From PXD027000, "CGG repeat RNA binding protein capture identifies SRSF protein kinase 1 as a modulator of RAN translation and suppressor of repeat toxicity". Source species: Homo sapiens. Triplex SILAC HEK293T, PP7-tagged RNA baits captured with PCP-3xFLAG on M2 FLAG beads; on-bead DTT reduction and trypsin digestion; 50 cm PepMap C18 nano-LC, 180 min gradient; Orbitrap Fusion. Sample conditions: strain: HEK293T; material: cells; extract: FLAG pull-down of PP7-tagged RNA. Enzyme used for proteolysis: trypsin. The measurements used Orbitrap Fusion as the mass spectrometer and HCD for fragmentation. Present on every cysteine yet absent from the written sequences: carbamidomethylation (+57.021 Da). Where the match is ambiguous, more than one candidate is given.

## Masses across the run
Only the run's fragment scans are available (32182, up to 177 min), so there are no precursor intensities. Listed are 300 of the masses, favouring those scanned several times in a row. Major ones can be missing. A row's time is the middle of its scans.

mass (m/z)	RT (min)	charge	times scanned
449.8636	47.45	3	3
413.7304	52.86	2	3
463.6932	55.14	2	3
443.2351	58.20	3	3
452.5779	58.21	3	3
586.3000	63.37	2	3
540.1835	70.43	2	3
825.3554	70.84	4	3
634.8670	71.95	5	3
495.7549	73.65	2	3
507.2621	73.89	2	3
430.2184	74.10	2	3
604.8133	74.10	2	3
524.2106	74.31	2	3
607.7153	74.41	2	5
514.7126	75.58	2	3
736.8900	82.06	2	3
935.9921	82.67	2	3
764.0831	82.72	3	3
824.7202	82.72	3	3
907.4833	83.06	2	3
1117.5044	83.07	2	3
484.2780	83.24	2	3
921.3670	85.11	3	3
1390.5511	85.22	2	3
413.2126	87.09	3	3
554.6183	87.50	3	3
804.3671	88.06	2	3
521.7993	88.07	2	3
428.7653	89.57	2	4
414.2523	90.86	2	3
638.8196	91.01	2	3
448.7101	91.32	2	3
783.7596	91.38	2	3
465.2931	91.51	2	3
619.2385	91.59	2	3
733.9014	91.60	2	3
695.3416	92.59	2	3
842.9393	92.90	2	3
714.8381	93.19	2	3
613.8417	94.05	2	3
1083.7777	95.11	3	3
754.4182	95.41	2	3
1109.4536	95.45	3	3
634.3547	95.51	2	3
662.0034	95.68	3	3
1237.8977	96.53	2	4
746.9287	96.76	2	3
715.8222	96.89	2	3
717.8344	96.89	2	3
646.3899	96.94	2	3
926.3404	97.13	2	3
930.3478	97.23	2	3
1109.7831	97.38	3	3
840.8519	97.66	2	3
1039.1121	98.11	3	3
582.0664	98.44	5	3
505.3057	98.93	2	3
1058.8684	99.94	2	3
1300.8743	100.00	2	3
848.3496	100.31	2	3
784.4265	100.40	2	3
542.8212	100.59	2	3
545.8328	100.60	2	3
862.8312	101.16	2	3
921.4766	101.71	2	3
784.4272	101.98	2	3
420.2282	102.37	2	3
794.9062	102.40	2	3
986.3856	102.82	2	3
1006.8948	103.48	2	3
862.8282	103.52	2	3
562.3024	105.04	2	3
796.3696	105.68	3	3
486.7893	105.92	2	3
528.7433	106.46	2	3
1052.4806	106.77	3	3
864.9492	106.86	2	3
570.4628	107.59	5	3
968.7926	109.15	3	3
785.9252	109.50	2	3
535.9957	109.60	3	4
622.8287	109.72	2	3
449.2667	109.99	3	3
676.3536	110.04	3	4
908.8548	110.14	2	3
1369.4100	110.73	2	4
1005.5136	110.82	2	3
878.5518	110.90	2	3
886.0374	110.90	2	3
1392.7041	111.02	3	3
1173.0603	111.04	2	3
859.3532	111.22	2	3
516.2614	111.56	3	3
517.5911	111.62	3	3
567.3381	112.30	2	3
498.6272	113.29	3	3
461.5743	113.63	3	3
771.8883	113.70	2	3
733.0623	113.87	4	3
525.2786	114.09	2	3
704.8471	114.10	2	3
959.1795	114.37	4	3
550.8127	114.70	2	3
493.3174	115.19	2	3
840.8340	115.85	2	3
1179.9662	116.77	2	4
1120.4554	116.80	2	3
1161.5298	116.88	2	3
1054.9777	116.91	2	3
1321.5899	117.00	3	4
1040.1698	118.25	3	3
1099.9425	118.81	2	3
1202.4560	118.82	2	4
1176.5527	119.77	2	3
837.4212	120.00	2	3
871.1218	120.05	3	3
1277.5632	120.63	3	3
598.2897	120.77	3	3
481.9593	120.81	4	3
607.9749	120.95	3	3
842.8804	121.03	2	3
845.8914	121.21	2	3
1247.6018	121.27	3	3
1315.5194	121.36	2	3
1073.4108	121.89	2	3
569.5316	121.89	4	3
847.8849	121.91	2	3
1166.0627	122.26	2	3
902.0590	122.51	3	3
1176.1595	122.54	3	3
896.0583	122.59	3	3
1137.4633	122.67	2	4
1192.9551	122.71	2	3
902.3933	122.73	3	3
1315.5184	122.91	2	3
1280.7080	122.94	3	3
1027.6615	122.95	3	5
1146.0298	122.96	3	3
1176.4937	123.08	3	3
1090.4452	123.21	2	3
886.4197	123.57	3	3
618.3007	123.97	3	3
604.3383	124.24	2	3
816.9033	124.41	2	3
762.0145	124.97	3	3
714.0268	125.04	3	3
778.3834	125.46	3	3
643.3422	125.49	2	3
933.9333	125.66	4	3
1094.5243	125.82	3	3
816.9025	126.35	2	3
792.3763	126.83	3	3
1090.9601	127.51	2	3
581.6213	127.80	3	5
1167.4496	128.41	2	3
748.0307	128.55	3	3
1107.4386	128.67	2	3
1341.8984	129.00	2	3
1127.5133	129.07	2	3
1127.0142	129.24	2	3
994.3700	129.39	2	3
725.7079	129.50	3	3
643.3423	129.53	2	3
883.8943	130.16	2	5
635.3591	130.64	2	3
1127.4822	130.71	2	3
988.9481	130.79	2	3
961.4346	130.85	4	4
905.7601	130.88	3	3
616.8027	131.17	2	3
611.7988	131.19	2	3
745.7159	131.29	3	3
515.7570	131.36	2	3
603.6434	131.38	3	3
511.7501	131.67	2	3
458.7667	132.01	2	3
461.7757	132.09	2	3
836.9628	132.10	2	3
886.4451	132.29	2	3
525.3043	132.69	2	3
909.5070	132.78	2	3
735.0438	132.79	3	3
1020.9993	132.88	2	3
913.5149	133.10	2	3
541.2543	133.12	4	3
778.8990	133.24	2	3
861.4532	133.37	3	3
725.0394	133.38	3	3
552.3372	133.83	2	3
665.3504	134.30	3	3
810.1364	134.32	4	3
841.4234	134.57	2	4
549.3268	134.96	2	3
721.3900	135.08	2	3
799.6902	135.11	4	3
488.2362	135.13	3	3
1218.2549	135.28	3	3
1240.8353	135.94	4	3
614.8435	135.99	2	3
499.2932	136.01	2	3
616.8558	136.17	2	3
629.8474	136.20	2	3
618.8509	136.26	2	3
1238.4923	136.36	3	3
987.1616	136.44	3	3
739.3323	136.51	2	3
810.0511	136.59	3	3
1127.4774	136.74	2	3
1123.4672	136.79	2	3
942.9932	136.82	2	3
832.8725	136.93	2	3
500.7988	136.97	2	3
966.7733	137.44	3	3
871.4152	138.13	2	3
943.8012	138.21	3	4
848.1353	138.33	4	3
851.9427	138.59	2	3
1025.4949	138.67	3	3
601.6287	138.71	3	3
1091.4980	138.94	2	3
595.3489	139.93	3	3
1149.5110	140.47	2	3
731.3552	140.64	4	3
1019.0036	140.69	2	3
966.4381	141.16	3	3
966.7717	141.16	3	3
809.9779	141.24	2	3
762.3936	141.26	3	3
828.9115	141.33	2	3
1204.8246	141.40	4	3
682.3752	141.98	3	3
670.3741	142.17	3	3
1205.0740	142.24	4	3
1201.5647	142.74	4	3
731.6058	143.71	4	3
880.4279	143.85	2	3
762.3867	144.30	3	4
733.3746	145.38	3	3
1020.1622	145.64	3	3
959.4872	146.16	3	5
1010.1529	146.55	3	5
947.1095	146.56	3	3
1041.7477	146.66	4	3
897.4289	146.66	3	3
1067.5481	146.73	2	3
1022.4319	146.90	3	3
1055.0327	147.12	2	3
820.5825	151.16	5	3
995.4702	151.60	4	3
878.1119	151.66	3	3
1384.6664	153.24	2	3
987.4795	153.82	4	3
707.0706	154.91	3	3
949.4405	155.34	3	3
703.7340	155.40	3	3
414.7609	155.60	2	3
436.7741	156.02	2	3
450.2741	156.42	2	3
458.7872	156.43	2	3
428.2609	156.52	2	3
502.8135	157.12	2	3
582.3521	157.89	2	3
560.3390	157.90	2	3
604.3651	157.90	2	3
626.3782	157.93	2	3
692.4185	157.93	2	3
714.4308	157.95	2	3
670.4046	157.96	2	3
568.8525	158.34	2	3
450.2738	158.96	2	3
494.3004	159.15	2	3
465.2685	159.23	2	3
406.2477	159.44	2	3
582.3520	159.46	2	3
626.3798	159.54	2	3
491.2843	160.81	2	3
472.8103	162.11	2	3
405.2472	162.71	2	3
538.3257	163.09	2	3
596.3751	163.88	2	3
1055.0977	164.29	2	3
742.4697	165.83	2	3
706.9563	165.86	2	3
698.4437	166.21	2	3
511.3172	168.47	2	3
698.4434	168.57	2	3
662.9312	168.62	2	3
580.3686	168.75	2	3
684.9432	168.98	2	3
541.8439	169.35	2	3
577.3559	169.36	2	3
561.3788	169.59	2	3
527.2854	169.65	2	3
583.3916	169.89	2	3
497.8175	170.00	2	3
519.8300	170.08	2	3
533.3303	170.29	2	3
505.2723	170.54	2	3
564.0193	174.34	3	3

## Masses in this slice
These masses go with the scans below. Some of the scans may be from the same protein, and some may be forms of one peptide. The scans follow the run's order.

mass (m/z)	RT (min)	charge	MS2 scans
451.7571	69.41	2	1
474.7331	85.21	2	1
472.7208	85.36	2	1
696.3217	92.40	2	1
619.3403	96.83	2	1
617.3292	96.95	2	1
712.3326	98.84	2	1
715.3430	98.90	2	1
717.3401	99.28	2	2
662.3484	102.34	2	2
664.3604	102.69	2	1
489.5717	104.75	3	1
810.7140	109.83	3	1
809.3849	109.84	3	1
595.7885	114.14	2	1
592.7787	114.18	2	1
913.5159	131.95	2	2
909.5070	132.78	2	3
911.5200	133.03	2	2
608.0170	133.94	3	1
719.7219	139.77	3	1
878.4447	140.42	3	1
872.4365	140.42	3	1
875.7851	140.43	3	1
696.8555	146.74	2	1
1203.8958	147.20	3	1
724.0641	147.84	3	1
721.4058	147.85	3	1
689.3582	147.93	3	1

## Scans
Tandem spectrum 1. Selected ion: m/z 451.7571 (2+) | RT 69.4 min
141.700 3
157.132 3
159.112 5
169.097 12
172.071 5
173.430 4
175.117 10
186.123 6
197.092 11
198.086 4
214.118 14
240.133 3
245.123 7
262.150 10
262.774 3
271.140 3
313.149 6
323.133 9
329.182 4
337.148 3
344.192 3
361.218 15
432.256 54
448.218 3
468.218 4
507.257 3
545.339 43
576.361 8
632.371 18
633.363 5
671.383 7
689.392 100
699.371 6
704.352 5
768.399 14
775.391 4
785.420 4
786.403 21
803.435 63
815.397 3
Call: VNGSLAVSR [99%]
Identified fragments:
m/z 689.392: y7
m/z 803.435: y8
m/z 432.256: y4
m/z 545.339: y5
m/z 786.403: y8-NH3
m/z 632.371: y6
m/z 361.218: y3
m/z 214.118: b2
m/z 197.092: b2-NH3
m/z 262.150: y2
m/z 175.117: y1
m/z 671.383: y7-H2O
m/z 245.123: y2-NH3
m/z 186.123: a2
m/z 172.071: NG internal
m/z 785.420: y8-H2O
m/z 329.182: GSLA internal
m/z 344.192: y3-NH3
m/z 271.140: b3

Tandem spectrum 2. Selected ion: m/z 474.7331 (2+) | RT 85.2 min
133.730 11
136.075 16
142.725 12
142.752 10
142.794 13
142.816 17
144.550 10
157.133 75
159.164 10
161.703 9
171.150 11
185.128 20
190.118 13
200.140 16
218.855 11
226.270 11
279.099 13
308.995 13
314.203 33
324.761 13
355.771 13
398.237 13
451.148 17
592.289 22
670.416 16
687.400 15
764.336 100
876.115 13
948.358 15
Call: ALGDYDYK[Label:2H(4)] [40%]
Identified fragments:
m/z 764.336: y6
m/z 157.133: a2
m/z 314.203: y2
m/z 592.289: y4
m/z 185.128: b2
m/z 451.148: GDYD internal
m/z 136.075: Imm-Y
m/z 279.099: DY internal

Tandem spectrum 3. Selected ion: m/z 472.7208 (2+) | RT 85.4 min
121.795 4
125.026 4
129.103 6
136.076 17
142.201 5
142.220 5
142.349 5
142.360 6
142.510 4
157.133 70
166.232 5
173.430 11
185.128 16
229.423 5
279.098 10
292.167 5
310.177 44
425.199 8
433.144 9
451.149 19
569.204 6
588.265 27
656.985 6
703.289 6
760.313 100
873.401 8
Call: ALGDYDYK [99%]
Identified fragments:
m/z 760.313: y6
m/z 157.133: a2
m/z 310.177: y2
m/z 588.265: y4
m/z 136.076: Imm-Y
m/z 185.128: b2
m/z 279.098: DY internal
m/z 873.401: y7
m/z 425.199: y3
m/z 703.289: y5
m/z 129.103: y1-H2O
m/z 292.167: y2-H2O

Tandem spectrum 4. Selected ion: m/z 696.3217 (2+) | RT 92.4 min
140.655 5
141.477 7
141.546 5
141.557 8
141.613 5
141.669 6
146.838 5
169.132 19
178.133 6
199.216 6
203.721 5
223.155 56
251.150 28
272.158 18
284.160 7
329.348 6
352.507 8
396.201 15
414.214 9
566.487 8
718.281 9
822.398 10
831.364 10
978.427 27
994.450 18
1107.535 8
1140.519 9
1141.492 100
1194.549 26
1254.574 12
Call: HIYFINCGDSR[Label:13C(6)15N(4)] [99%]
Identified fragments:
m/z 1141.492: y9
m/z 223.155: a2
m/z 251.150: b2
m/z 978.427: y8
m/z 272.158: y2
m/z 396.201: b3-H2O
m/z 1254.574: y10
m/z 831.364: y7
m/z 718.281: y6
m/z 414.214: b3

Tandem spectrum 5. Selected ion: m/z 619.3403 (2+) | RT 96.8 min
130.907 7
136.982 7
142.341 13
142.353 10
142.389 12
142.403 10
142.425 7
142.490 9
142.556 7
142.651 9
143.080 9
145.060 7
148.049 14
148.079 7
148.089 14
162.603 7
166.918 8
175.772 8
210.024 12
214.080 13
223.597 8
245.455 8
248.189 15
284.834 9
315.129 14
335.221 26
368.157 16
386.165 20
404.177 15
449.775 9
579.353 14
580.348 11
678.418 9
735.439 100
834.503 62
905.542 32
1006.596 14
Call: SGSTAVGVMISPK[Label:2H(4)] [99%]
Identified fragments:
m/z 735.439: y7
m/z 834.503: y8
m/z 905.542: y9
m/z 335.221: y3
m/z 386.165: b5-H2O
m/z 248.189: y2
m/z 404.177: b5
m/z 1006.596: y10
m/z 579.353: y5
m/z 315.129: b4-H2O
m/z 214.080: b3-H2O
m/z 678.418: y6
m/z 145.060: b2

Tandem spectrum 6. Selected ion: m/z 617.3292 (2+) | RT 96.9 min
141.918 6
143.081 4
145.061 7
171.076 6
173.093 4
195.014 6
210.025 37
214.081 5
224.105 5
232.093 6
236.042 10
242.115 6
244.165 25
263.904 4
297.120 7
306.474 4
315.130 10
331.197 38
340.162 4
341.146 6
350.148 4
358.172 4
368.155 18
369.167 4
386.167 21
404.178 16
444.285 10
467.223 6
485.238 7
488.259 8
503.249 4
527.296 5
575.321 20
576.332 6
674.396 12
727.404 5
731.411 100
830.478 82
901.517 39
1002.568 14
Compared with scan 5, the neutral mass is about 4.02 Da lighter. Shared peaks include scan 5's b2 and b5. Moved by the same mass: scan 5's y2 to 244.165, y3 to 331.197, y5 to 575.321, y6 to 674.396, y7 to 731.411.
Call: SGSTAVGVMISPK [99%]
Identified fragments:
m/z 731.411: y7
m/z 830.478: y8
m/z 901.517: y9
m/z 331.197: y3
m/z 244.165: y2
m/z 386.167: b5-H2O
m/z 575.321: y5
m/z 404.178: b5
m/z 1002.568: y10
m/z 674.396: y6
m/z 444.285: y4
m/z 315.130: b4-H2O
m/z 485.238: b6-H2O
m/z 145.061: b2
m/z 232.093: b3
m/z 214.081: b3-H2O
m/z 503.249: b6
m/z 173.093: TA internal

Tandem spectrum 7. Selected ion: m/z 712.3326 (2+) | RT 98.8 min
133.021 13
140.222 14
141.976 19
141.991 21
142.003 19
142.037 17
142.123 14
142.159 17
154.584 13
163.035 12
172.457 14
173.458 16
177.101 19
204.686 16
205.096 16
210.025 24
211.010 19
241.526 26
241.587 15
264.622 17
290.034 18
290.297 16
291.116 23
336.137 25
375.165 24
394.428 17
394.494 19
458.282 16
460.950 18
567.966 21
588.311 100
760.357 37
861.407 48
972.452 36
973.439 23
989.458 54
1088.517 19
Call: GFMVQTGDPTGTGR [90%]
Identified fragments:
m/z 588.311: y6
m/z 989.458: y10
m/z 861.407: y9
m/z 760.357: y8
m/z 972.452: y10-NH3
m/z 336.137: b3
m/z 1088.517: y11
m/z 177.101: a2
m/z 205.096: b2

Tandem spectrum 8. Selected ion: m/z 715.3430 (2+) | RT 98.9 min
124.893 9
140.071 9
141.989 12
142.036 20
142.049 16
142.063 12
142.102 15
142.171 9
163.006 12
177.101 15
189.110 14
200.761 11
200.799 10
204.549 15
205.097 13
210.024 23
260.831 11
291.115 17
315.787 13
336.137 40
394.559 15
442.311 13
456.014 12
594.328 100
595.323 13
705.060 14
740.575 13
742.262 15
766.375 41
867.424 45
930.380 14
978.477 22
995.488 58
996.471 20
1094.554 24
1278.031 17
Against scan 7, this peptide measures about 6.02 Da heavier. Recurring here: scan 7's b2 and b3. Shifted by that mass: that scan's y6 to 594.328, y8 to 766.375, y9 to 867.424, y10 to 995.488, y11 to 1094.554.
Call: GFMVQTGDPTGTGR[Label:13C(6)] [90%]
Identified fragments:
m/z 594.328: y6
m/z 995.488: y10
m/z 867.424: y9
m/z 766.375: y8
m/z 336.137: b3
m/z 1094.554: y11
m/z 177.101: a2
m/z 205.097: b2

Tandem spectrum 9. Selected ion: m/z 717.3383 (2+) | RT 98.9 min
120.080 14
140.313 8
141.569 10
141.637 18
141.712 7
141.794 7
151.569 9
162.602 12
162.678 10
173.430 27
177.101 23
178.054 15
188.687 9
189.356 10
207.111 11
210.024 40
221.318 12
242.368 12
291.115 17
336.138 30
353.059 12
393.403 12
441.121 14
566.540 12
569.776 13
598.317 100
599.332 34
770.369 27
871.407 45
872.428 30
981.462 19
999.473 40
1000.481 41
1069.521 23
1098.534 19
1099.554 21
Against scan 7, this peptide measures about 10.01 Da heavier. The peaks in common include scan 7's b3. Shifted by that mass: scan 7's y6 to 598.317, y8 to 770.369, y9 to 871.407, y10 to 999.473, y11 to 1098.534.
Call: GFMVQTGDPTGTGR[Label:13C(6)15N(4)] [90%]
Identified fragments:
m/z 598.317: y6
m/z 871.407: y9
m/z 1000.481: y10 M+1
m/z 999.473: y10
m/z 336.138: b3
m/z 770.369: y8
m/z 177.101: a2
m/z 1098.534: y11
m/z 981.462: y10-H2O
m/z 120.080: Imm-F

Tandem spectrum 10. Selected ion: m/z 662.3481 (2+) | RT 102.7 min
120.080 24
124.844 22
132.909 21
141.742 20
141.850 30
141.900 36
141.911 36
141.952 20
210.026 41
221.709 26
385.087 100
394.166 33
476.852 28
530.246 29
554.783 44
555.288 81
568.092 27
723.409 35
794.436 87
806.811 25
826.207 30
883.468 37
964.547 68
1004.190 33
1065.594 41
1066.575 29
Call: SGNTGIATTFINK [90%]
Identified fragments:
m/z 794.436: y7
m/z 964.547: y9
m/z 1065.594: y10
m/z 723.409: y6
m/z 530.246: b6
m/z 120.080: Imm-F

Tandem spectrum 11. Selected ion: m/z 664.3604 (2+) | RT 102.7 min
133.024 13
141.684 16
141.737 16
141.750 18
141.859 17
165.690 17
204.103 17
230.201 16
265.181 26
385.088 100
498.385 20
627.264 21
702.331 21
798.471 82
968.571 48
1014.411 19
Call: SGNTGIATTFINK[Label:2H(4)] [85%]
Identified fragments:
m/z 798.471: y7
m/z 968.571: y9
m/z 265.181: y2
m/z 702.331: b8

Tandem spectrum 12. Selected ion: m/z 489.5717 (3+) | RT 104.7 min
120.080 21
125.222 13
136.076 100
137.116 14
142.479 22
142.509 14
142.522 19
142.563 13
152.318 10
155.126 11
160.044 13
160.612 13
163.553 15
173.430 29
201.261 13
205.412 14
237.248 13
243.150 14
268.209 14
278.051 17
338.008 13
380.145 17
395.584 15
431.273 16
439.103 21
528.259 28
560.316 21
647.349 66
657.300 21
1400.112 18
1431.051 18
Call: K[Label:13C(6)15N(2)]FEDEYSEYLK[Label:13C(6)15N(2)] [99%]
Identified fragments:
m/z 136.076: Imm-Y
m/z 647.349: y5
m/z 528.259: b4
m/z 120.080: Imm-F
m/z 657.300: b5
m/z 560.316: y4
m/z 380.145: EYS internal
m/z 431.273: y3
m/z 268.209: y2
m/z 137.116: y1-H2O
m/z 155.126: y1

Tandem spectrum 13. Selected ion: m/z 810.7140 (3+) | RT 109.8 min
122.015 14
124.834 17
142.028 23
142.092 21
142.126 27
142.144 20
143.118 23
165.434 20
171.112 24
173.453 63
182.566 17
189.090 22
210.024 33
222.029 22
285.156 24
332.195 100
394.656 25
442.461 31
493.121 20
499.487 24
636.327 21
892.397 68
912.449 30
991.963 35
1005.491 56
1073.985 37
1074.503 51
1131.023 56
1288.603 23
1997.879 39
Call: VANYCSTHLLEHITTNEDFR[Label:13C(6)15N(4)] [90%]
Identified fragments:
m/z 332.195: y2
m/z 892.397: y7
m/z 1005.491: y8
m/z 991.963: y16^2
m/z 171.112: b2
m/z 285.156: b3
m/z 143.118: a2
m/z 1288.603: b11

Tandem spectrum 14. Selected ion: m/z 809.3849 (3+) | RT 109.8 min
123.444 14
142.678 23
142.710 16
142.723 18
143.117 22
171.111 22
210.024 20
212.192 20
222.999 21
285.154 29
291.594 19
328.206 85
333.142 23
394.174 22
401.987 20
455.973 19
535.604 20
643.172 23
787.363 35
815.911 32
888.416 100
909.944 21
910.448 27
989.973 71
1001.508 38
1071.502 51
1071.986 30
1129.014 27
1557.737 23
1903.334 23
Compared with scan 13, the neutral mass is about 3.99 Da lighter. The peaks in common include scan 13's b2 and b3. Shifted by that mass, divided by the ion's charge: that scan's y2 to 328.206, y7 to 888.416, y8 to 1001.508, y16^2 to 989.973.
Call: VANYCSTHLLEHITTNEDFR[Label:13C(6)] [90%]
Identified fragments:
m/z 888.416: y7
m/z 328.206: y2
m/z 989.973: y16^2
m/z 1071.502: y17^2
m/z 1001.508: y8
m/z 787.363: y6
m/z 815.911: y13^2
m/z 285.154: b3
m/z 910.448: y15^2 M+1
m/z 143.117: a2
m/z 171.111: b2
m/z 909.944: y15^2

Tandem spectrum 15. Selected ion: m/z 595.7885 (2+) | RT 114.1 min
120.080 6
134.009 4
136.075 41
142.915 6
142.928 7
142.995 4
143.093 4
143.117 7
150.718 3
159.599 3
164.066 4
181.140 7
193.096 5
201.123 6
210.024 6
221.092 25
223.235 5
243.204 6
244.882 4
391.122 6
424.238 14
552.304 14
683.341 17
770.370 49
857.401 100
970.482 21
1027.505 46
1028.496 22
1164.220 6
Call: YGLSSMQGWR[Label:13C(6)] [99%]
Identified fragments:
m/z 857.401: y7
m/z 770.370: y6
m/z 1027.505: y9
m/z 136.075: Imm-Y
m/z 221.092: b2
m/z 970.482: y8
m/z 683.341: y5
m/z 424.238: y3
m/z 552.304: y4
m/z 181.140: y1
m/z 201.123: LS internal
m/z 193.096: a2

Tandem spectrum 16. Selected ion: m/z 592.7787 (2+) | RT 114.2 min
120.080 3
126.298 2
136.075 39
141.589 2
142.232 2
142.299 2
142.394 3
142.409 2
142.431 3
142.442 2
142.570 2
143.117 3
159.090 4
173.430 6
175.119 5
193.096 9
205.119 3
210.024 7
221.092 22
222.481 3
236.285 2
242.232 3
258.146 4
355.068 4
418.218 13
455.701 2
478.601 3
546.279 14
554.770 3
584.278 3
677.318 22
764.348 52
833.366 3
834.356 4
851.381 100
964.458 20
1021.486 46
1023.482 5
Against scan 15, this peptide measures about 6.02 Da lighter. The peaks in common include scan 15's b2. Moved by the same mass: scan 15's y1 to 175.119, y3 to 418.218, y4 to 546.279, y5 to 677.318, y6 to 764.348.
Call: YGLSSMQGWR [99%]
Identified fragments:
m/z 851.381: y7
m/z 764.348: y6
m/z 1021.486: y9
m/z 136.075: Imm-Y
m/z 677.318: y5
m/z 221.092: b2
m/z 964.458: y8
m/z 546.279: y4
m/z 418.218: y3
m/z 193.096: a2
m/z 175.119: y1
m/z 834.356: y7-NH3
m/z 159.090: Imm-W
m/z 258.146: GLS internal
m/z 833.366: y7-H2O

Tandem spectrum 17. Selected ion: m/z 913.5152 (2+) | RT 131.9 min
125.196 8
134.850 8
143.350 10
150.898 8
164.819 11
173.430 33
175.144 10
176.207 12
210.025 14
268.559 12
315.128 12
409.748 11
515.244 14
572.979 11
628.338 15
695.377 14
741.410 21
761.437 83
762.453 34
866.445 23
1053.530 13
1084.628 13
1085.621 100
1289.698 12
Call: ILSAENIPNLPPGGGLAGK[Label:13C(6)15N(2)] [60%]
Identified fragments:
m/z 1085.621: y12
m/z 761.437: y9
m/z 741.410: b7
m/z 628.338: b6
m/z 315.128: AEN internal

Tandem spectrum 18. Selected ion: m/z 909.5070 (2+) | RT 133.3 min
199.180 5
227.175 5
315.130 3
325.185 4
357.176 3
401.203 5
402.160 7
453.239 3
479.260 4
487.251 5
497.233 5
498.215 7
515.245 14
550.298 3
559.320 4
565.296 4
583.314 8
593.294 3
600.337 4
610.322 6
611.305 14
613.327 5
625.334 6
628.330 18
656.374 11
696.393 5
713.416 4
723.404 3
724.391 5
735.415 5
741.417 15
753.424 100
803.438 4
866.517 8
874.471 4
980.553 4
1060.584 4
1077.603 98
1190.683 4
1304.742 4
Call: ILSAENIPNLPPGGGLAGK [99%]
Identified fragments:
m/z 753.424: y9
m/z 1077.603: y12
m/z 628.330: b6
m/z 741.417: b7
m/z 611.305: b6-NH3
m/z 656.374: y8
m/z 866.517: y10
m/z 402.160: SAEN internal
m/z 610.322: b6-H2O
m/z 724.391: b7-NH3
m/z 227.175: b2
m/z 401.203: LSAE internal
m/z 199.180: a2
m/z 1060.584: y12-NH3
m/z 559.320: y7
m/z 1190.683: y13
m/z 325.185: NIP internal
m/z 1304.742: y14
m/z 713.416: a7
m/z 600.337: a6
m/z 980.553: y11
m/z 479.260: PPGGGL internal
m/z 315.130: AEN internal
m/z 723.404: b7-H2O
m/z 357.176: ENI internal

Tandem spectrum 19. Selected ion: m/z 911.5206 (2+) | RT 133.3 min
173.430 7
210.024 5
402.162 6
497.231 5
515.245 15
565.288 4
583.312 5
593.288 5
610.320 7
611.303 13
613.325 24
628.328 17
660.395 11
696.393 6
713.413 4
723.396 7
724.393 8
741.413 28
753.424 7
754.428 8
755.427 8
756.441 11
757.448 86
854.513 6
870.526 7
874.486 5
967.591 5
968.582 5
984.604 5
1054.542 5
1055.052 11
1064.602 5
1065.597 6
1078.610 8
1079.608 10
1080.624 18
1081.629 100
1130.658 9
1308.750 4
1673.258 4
Compared with scan 18, this peptide measures about 4.03 Da heavier. The peaks in common include that scan's b6 and b7. Shifted by that mass: that scan's y8 to 660.395, y9 to 757.448, y10 to 870.526, y12 to 1081.629, y14 to 1308.750.
Call: ILSAENIPNLPPGGGLAGK[Label:2H(4)] [90%]
Identified fragments:
m/z 1081.629: y12
m/z 757.448: y9
m/z 741.413: b7
m/z 628.328: b6
m/z 611.303: b6-NH3
m/z 660.395: y8
m/z 724.393: b7-NH3
m/z 723.396: b7-H2O
m/z 870.526: y10
m/z 610.320: b6-H2O
m/z 402.162: SAEN internal
m/z 1065.597: b10
m/z 1064.602: y12-NH3
m/z 713.413: a7
m/z 1308.750: y14

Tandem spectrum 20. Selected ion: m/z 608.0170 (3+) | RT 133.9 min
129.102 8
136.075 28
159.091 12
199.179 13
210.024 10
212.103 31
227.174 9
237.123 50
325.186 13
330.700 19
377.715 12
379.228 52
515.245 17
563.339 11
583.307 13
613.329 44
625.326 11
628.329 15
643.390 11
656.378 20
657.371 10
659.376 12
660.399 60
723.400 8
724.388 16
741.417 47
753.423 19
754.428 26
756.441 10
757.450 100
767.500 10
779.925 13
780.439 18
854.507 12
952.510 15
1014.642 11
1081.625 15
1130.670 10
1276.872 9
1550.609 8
The same neutral mass as scan 19, at another charge. Recurring here: scan 19's b6, b7, y8, y9 and y12.
Call: ILSAENIPNLPPGGGLAGK[Label:2H(4)] [90%]
Identified fragments:
m/z 757.450: y9
m/z 660.399: y8
m/z 379.228: y9^2
m/z 741.417: b7
m/z 212.103: PN internal
m/z 330.700: y8^2
m/z 724.388: b7-NH3
m/z 628.329: b6
m/z 1081.625: y12
m/z 952.510: b9
m/z 199.179: a2
m/z 325.186: NIP internal
m/z 563.339: y7
m/z 227.174: b2
m/z 723.400: b7-H2O

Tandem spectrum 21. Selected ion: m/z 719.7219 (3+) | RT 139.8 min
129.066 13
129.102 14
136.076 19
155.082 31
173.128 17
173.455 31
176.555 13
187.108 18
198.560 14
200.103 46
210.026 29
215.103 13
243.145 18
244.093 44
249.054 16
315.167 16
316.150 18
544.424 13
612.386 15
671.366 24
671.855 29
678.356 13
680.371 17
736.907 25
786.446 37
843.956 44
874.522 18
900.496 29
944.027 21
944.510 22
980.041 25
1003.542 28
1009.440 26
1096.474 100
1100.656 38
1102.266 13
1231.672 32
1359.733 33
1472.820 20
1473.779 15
Call: AGAASLDVIQEVEYVK[Label:2H(4)]EEAK[Label:2H(4)] [99%]
Identified fragments:
m/z 200.103: b3
m/z 843.956: y14^2
m/z 786.446: y13^2
m/z 1359.733: y11
m/z 1231.672: y10
m/z 671.855: y11-NH3^2
m/z 900.496: y15^2
m/z 1003.542: y8
m/z 736.907: y12^2
m/z 671.366: y11-H2O^2
m/z 944.027: y16^2
m/z 1472.820: y12
m/z 136.076: Imm-Y
m/z 316.150: SLD internal
m/z 187.108: DV-CO internal
m/z 874.522: y7
m/z 680.371: y11^2
m/z 612.386: y5
m/z 215.103: DV internal
m/z 129.066: b2

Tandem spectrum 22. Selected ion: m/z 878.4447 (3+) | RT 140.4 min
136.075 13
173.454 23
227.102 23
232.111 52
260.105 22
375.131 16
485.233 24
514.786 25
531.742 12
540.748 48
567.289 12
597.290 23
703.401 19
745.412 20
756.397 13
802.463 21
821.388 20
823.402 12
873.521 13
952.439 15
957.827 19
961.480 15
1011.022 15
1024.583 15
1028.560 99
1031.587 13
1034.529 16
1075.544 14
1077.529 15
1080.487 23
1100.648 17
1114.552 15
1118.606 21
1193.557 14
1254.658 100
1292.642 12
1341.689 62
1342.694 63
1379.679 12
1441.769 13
Call: CVDGK[Label:13C(6)15N(2)]GPTEQLVSPEPEVYEILR[Label:13C(6)15N(4)] [99%]
Identified fragments:
m/z 1254.658: y10
m/z 1028.560: y8
m/z 1342.694: y11 M+1
m/z 1341.689: y11
m/z 232.111: a2
m/z 540.748: b10^2
m/z 514.786: y8^2
m/z 227.102: PE internal
m/z 1080.487: b10
m/z 597.290: b11^2
m/z 260.105: b2
m/z 802.463: y6
m/z 703.401: y5
m/z 375.131: b3
m/z 952.439: b9
m/z 1193.557: b11
m/z 136.075: Imm-Y
m/z 1292.642: b12
m/z 1379.679: b13
m/z 531.742: b10-H2O^2
m/z 823.402: b8

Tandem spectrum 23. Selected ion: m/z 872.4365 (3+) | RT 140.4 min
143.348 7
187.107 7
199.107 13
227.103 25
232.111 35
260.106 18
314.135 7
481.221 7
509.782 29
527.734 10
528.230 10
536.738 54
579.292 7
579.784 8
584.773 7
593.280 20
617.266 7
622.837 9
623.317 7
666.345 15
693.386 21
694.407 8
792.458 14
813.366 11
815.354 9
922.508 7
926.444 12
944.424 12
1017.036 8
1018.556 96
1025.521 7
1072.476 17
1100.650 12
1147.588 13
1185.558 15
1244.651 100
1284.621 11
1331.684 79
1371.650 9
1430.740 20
Call: CVDGKGPTEQLVSPEPEVYEILR [99%]
Identified fragments:
m/z 1244.651: y10
m/z 1018.556: y8
m/z 1331.684: y11
m/z 536.738: b10^2
m/z 232.111: a2
m/z 509.782: y8^2
m/z 227.103: PE internal
m/z 693.386: y5
m/z 593.280: b11^2
m/z 1430.740: y12
m/z 260.106: b2
m/z 1072.476: b10
m/z 1185.558: b11
m/z 666.345: y11^2
m/z 792.458: y6
m/z 199.107: PT internal
m/z 1147.588: y9
m/z 944.424: b9
m/z 1284.621: b12
m/z 528.230: b10-NH3^2
m/z 527.734: b10-H2O^2
m/z 622.837: y10^2
m/z 1371.650: b13
m/z 617.266: b6
m/z 314.135: SPE internal
m/z 187.107: VS internal
m/z 584.773: b11-NH3^2

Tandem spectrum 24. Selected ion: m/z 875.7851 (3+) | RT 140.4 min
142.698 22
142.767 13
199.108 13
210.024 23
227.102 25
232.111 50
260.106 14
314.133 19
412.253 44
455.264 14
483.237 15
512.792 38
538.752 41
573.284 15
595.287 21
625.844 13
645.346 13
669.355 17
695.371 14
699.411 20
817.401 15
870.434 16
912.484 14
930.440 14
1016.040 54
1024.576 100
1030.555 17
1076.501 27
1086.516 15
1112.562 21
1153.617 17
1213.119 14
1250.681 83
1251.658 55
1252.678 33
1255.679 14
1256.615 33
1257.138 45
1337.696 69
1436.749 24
Call: CVDGK[Label:2H(4)]GPTEQLVSPEPEVYEILR[Label:13C(6)] [90%]
Identified fragments:
m/z 1024.576: y8
m/z 1250.681: y10
m/z 1337.696: y11
m/z 232.111: a2
m/z 538.752: b10^2
m/z 512.792: y8^2
m/z 1076.501: b10
m/z 227.102: PE internal
m/z 595.287: b11^2
m/z 699.411: y5
m/z 314.133: SPE internal
m/z 1153.617: y9
m/z 669.355: y11^2
m/z 930.440: b9-H2O
m/z 260.106: b2
m/z 455.264: y7-H2O^2
m/z 199.108: PT internal
m/z 625.844: y10^2

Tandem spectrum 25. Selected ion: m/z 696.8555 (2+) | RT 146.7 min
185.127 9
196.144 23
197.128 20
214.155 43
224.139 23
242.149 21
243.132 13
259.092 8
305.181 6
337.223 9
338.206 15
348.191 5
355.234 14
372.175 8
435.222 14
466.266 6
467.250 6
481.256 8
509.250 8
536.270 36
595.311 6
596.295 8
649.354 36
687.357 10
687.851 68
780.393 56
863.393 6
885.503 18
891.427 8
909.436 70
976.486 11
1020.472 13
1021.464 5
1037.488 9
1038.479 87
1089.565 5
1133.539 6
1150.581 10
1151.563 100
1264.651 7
Call: QLLEEMLTSYR[Label:13C(6)15N(4)] [99%]
Identified fragments:
m/z 1151.563: y9
m/z 1038.479: y8
m/z 909.436: y7
m/z 687.851: precursor-H2O^2
m/z 780.393: y6
m/z 214.155: a2
m/z 649.354: y5
m/z 536.270: y4
m/z 224.139: b2-H2O
m/z 242.149: b2
m/z 338.206: b3-NH3
m/z 435.222: y3
m/z 355.234: b3
m/z 1020.472: y8-H2O
m/z 243.132: LE internal
m/z 185.127: y1
m/z 337.223: b3-H2O
m/z 596.295: b5-NH3
m/z 259.092: EE internal
m/z 372.175: LEE internal
m/z 891.427: y7-H2O
m/z 1264.651: y10
m/z 466.266: b4-H2O
m/z 467.250: b4-NH3
m/z 595.311: b5-H2O
m/z 348.191: y2

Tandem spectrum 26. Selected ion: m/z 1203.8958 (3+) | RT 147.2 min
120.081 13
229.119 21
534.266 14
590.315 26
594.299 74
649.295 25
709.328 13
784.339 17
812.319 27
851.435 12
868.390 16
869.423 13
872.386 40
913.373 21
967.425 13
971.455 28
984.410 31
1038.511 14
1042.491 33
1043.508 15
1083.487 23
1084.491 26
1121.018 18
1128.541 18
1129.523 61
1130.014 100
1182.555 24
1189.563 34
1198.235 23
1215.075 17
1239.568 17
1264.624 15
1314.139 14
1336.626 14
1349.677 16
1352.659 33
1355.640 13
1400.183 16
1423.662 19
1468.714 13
Call: VEMEDAHTAVVGIPHGLEDWSFFAVYDGHAGSR[Label:13C(6)15N(4)] [99%]
Identified fragments:
m/z 594.299: y6
m/z 1129.523: y20^2
m/z 872.386: y8
m/z 1189.563: y11
m/z 1352.659: b13
m/z 1042.491: y10
m/z 984.410: b9
m/z 971.455: y9
m/z 812.319: b7
m/z 1084.491: b10 M+1
m/z 649.295: PHGLED internal
m/z 1182.555: b11
m/z 1198.235: precursor-NH3^3
m/z 1083.487: b10
m/z 913.373: b8
m/z 229.119: b2
m/z 1423.662: y13
m/z 1121.018: y20-NH3^2
m/z 1128.541: b21-H2O^2
m/z 1239.568: b12
m/z 1336.626: y12
m/z 534.266: PHGLE internal
m/z 120.081: Imm-F
m/z 709.328: y7

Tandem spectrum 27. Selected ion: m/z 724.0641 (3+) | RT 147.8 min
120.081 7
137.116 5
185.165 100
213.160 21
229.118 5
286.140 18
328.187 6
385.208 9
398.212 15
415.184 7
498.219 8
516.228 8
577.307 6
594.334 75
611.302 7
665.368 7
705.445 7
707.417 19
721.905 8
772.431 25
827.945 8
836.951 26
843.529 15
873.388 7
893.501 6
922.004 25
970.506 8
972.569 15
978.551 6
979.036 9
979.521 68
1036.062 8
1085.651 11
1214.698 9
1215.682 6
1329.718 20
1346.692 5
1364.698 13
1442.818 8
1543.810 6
Call: VIDGLETLDELEK[Label:13C(6)15N(2)]LPVNEK[Label:13C(6)15N(2)] [99%]
Identified fragments:
m/z 185.165: a2
m/z 594.334: y5
m/z 979.521: y17^2
m/z 836.951: y14^2
m/z 922.004: y16^2
m/z 772.431: y13^2
m/z 213.160: b2
m/z 1329.718: y11
m/z 707.417: y6
m/z 286.140: IDG internal
m/z 398.212: y3
m/z 972.569: y8
m/z 843.529: y7
m/z 1085.651: y9
m/z 1214.698: y10
m/z 385.208: b4
m/z 1036.062: y18^2
m/z 827.945: y14-H2O^2
m/z 721.905: y12^2
m/z 970.506: y17-H2O^2
m/z 1442.818: y12
m/z 665.368: y11^2
m/z 415.184: DGLE internal
m/z 328.187: b3
m/z 893.501: y15^2
m/z 577.307: y5-NH3
m/z 229.118: ID internal
m/z 137.116: y1-H2O

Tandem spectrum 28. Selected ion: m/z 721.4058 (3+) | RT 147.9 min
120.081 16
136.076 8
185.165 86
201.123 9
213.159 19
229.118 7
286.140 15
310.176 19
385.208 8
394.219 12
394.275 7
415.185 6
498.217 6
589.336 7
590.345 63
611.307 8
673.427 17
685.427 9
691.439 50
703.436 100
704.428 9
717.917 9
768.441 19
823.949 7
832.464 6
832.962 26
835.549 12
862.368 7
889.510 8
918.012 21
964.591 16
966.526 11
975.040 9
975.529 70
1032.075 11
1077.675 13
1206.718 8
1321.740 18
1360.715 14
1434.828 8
Against scan 27, the neutral mass is about 7.97 Da lighter. The peaks in common include scan 27's b2 and b4. Shifted by that mass: that scan's y7 to 835.549, y8 to 964.591, y9 to 1077.675, y10 to 1206.718, y11 to 1321.740.
Call: VIDGLETLDELEK[Label:2H(4)]LPVNEK[Label:2H(4)] [99%]
Identified fragments:
m/z 185.165: a2
m/z 975.529: y17^2
m/z 590.345: y5
m/z 832.962: y14^2
m/z 918.012: y16^2
m/z 768.441: y13^2
m/z 310.176: b3-H2O
m/z 213.159: b2
m/z 1321.740: y11
m/z 964.591: y8
m/z 286.140: IDG internal
m/z 1077.675: y9
m/z 394.219: y3
m/z 835.549: y7
m/z 1032.075: y18^2
m/z 966.526: y17-H2O^2
m/z 201.123: ID-CO internal
m/z 717.917: y12^2
m/z 385.208: b4
m/z 1206.718: y10
m/z 1434.828: y12
m/z 889.510: y15^2
m/z 229.118: ID internal
m/z 415.185: DGLE internal

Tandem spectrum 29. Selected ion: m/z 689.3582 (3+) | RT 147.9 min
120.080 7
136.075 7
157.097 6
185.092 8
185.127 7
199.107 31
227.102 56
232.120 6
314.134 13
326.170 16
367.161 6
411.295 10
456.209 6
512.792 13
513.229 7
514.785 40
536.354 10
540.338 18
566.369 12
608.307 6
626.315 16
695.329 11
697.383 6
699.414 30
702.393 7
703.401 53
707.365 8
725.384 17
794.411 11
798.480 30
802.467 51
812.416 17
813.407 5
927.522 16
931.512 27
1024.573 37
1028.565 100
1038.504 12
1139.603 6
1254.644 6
Compared with scan 22, the neutral mass is about 567.26 Da lighter. Recurring here: that scan's y5, y6, y8 and y8^2. Moved by the same mass: that scan's b10 to 513.229 (b5 here), b12 to 725.384 (b7 here), b13 to 812.416 (b8 here).
Call: GPTEQLVSPEPEVYEILR[Label:13C(6)15N(4)] [99%]
Identified fragments:
m/z 1028.565: y8
m/z 227.102: PE internal
m/z 703.401: y5
m/z 802.467: y6
m/z 514.785: y8^2
m/z 199.107: PT internal
m/z 931.512: y7
m/z 540.338: y4
m/z 725.384: b7
m/z 812.416: b8
m/z 626.315: b6
m/z 326.170: PEV internal
m/z 314.134: SPE internal
m/z 1038.504: b10
m/z 794.411: b8-H2O
m/z 411.295: y3
m/z 185.092: SP internal
m/z 707.365: b7-H2O
m/z 185.127: y1
m/z 136.075: Imm-Y
m/z 513.229: b5
m/z 697.383: a7
m/z 1139.603: y9-H2O
m/z 456.209: PTEQ internal
m/z 157.097: SP-CO internal
m/z 367.161: b4-H2O
m/z 608.307: b6-H2O

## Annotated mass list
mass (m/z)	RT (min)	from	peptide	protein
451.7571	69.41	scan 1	VNGSLAVSR	PPM1B (or a close relative)
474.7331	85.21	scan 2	ALGDYDYK[Label:2H(4)] (only a guess)	PPM1B, if the peptide is right
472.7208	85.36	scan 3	ALGDYDYK	PPM1B
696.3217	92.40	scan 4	HIYFINCGDSR[Label:13C(6)15N(4)]	PPM1B
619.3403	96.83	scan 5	SGSTAVGVMISPK[Label:2H(4)]	PPM1B
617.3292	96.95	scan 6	SGSTAVGVMISPK	PPM1B
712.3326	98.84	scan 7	GFMVQTGDPTGTGR	PPIL3
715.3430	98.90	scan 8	GFMVQTGDPTGTGR[Label:13C(6)]	PPIL3
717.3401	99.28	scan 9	GFMVQTGDPTGTGR[Label:13C(6)15N(4)]	PPIL3
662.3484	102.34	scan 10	SGNTGIATTFINK	DDX41
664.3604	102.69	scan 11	SGNTGIATTFINK[Label:2H(4)]	DDX41
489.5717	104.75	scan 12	K[Label:13C(6)15N(2)]FEDEYSEYLK[Label:13C(6)15N(2)]	PPIL3
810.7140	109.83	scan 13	VANYCSTHLLEHITTNEDFR[Label:13C(6)15N(4)]	PPM1B
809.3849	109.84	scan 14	VANYCSTHLLEHITTNEDFR[Label:13C(6)]	PPM1B
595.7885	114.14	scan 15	YGLSSMQGWR[Label:13C(6)]	PPM1B (or a close relative)
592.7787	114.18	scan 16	YGLSSMQGWR	PPM1B (or a close relative)
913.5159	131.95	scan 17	ILSAENIPNLPPGGGLAGK[Label:13C(6)15N(2)] (uncertain)	PPM1B, if the peptide is right
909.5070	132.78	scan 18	ILSAENIPNLPPGGGLAGK	PPM1B
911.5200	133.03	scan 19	ILSAENIPNLPPGGGLAGK[Label:2H(4)]	PPM1B
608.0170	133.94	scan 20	ILSAENIPNLPPGGGLAGK[Label:2H(4)]	PPM1B
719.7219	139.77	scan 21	AGAASLDVIQEVEYVK[Label:2H(4)]EEAK[Label:2H(4)]	DDX41
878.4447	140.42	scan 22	CVDGK[Label:13C(6)15N(2)]GPTEQLVSPEPEVYEILR[Label:13C(6)15N(4)]	PPM1B
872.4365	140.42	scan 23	CVDGKGPTEQLVSPEPEVYEILR	PPM1B
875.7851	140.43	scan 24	CVDGK[Label:2H(4)]GPTEQLVSPEPEVYEILR[Label:13C(6)]	PPM1B
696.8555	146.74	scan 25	QLLEEMLTSYR[Label:13C(6)15N(4)]	PPM1B
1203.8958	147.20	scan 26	VEMEDAHTAVVGIPHGLEDWSFFAVYDGHAGSR[Label:13C(6)15N(4)]	PPM1B
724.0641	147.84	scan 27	VIDGLETLDELEK[Label:13C(6)15N(2)]LPVNEK[Label:13C(6)15N(2)]	PPIL3
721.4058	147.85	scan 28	VIDGLETLDELEK[Label:2H(4)]LPVNEK[Label:2H(4)]	PPIL3
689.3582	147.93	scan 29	GPTEQLVSPEPEVYEILR[Label:13C(6)15N(4)]	PPM1B

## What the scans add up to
- Scans 1, 3, 4, 5, 6, 13, 14, 15, 16, 18, 19, 20, 22, 23, 24, 25, 26 and 29: 11 peptides of Protein phosphatase 1B (PPM1B, O75688). These scans cover residues 24-86, 130-153, 192-231, 341-359 and 409-419 of its 479 residues. 2 of the peptides could also come from a close relative. Scans 2 and 17 may belong here too.
- Scans 7, 8, 9, 12, 27 and 28: 3 peptides of Peptidyl-prolyl cis-trans isomerase-like 3 (PPIL3, Q9H2H8). These scans cover residues 48-61, 70-80 and 121-139 of its 161 residues.
- Scans 10, 11 and 21: 2 peptides of Probable ATP-dependent RNA helicase DDX41 (DDX41, Q9UJV9). These scans cover residues 401-420 and 526-538 of its 622 residues.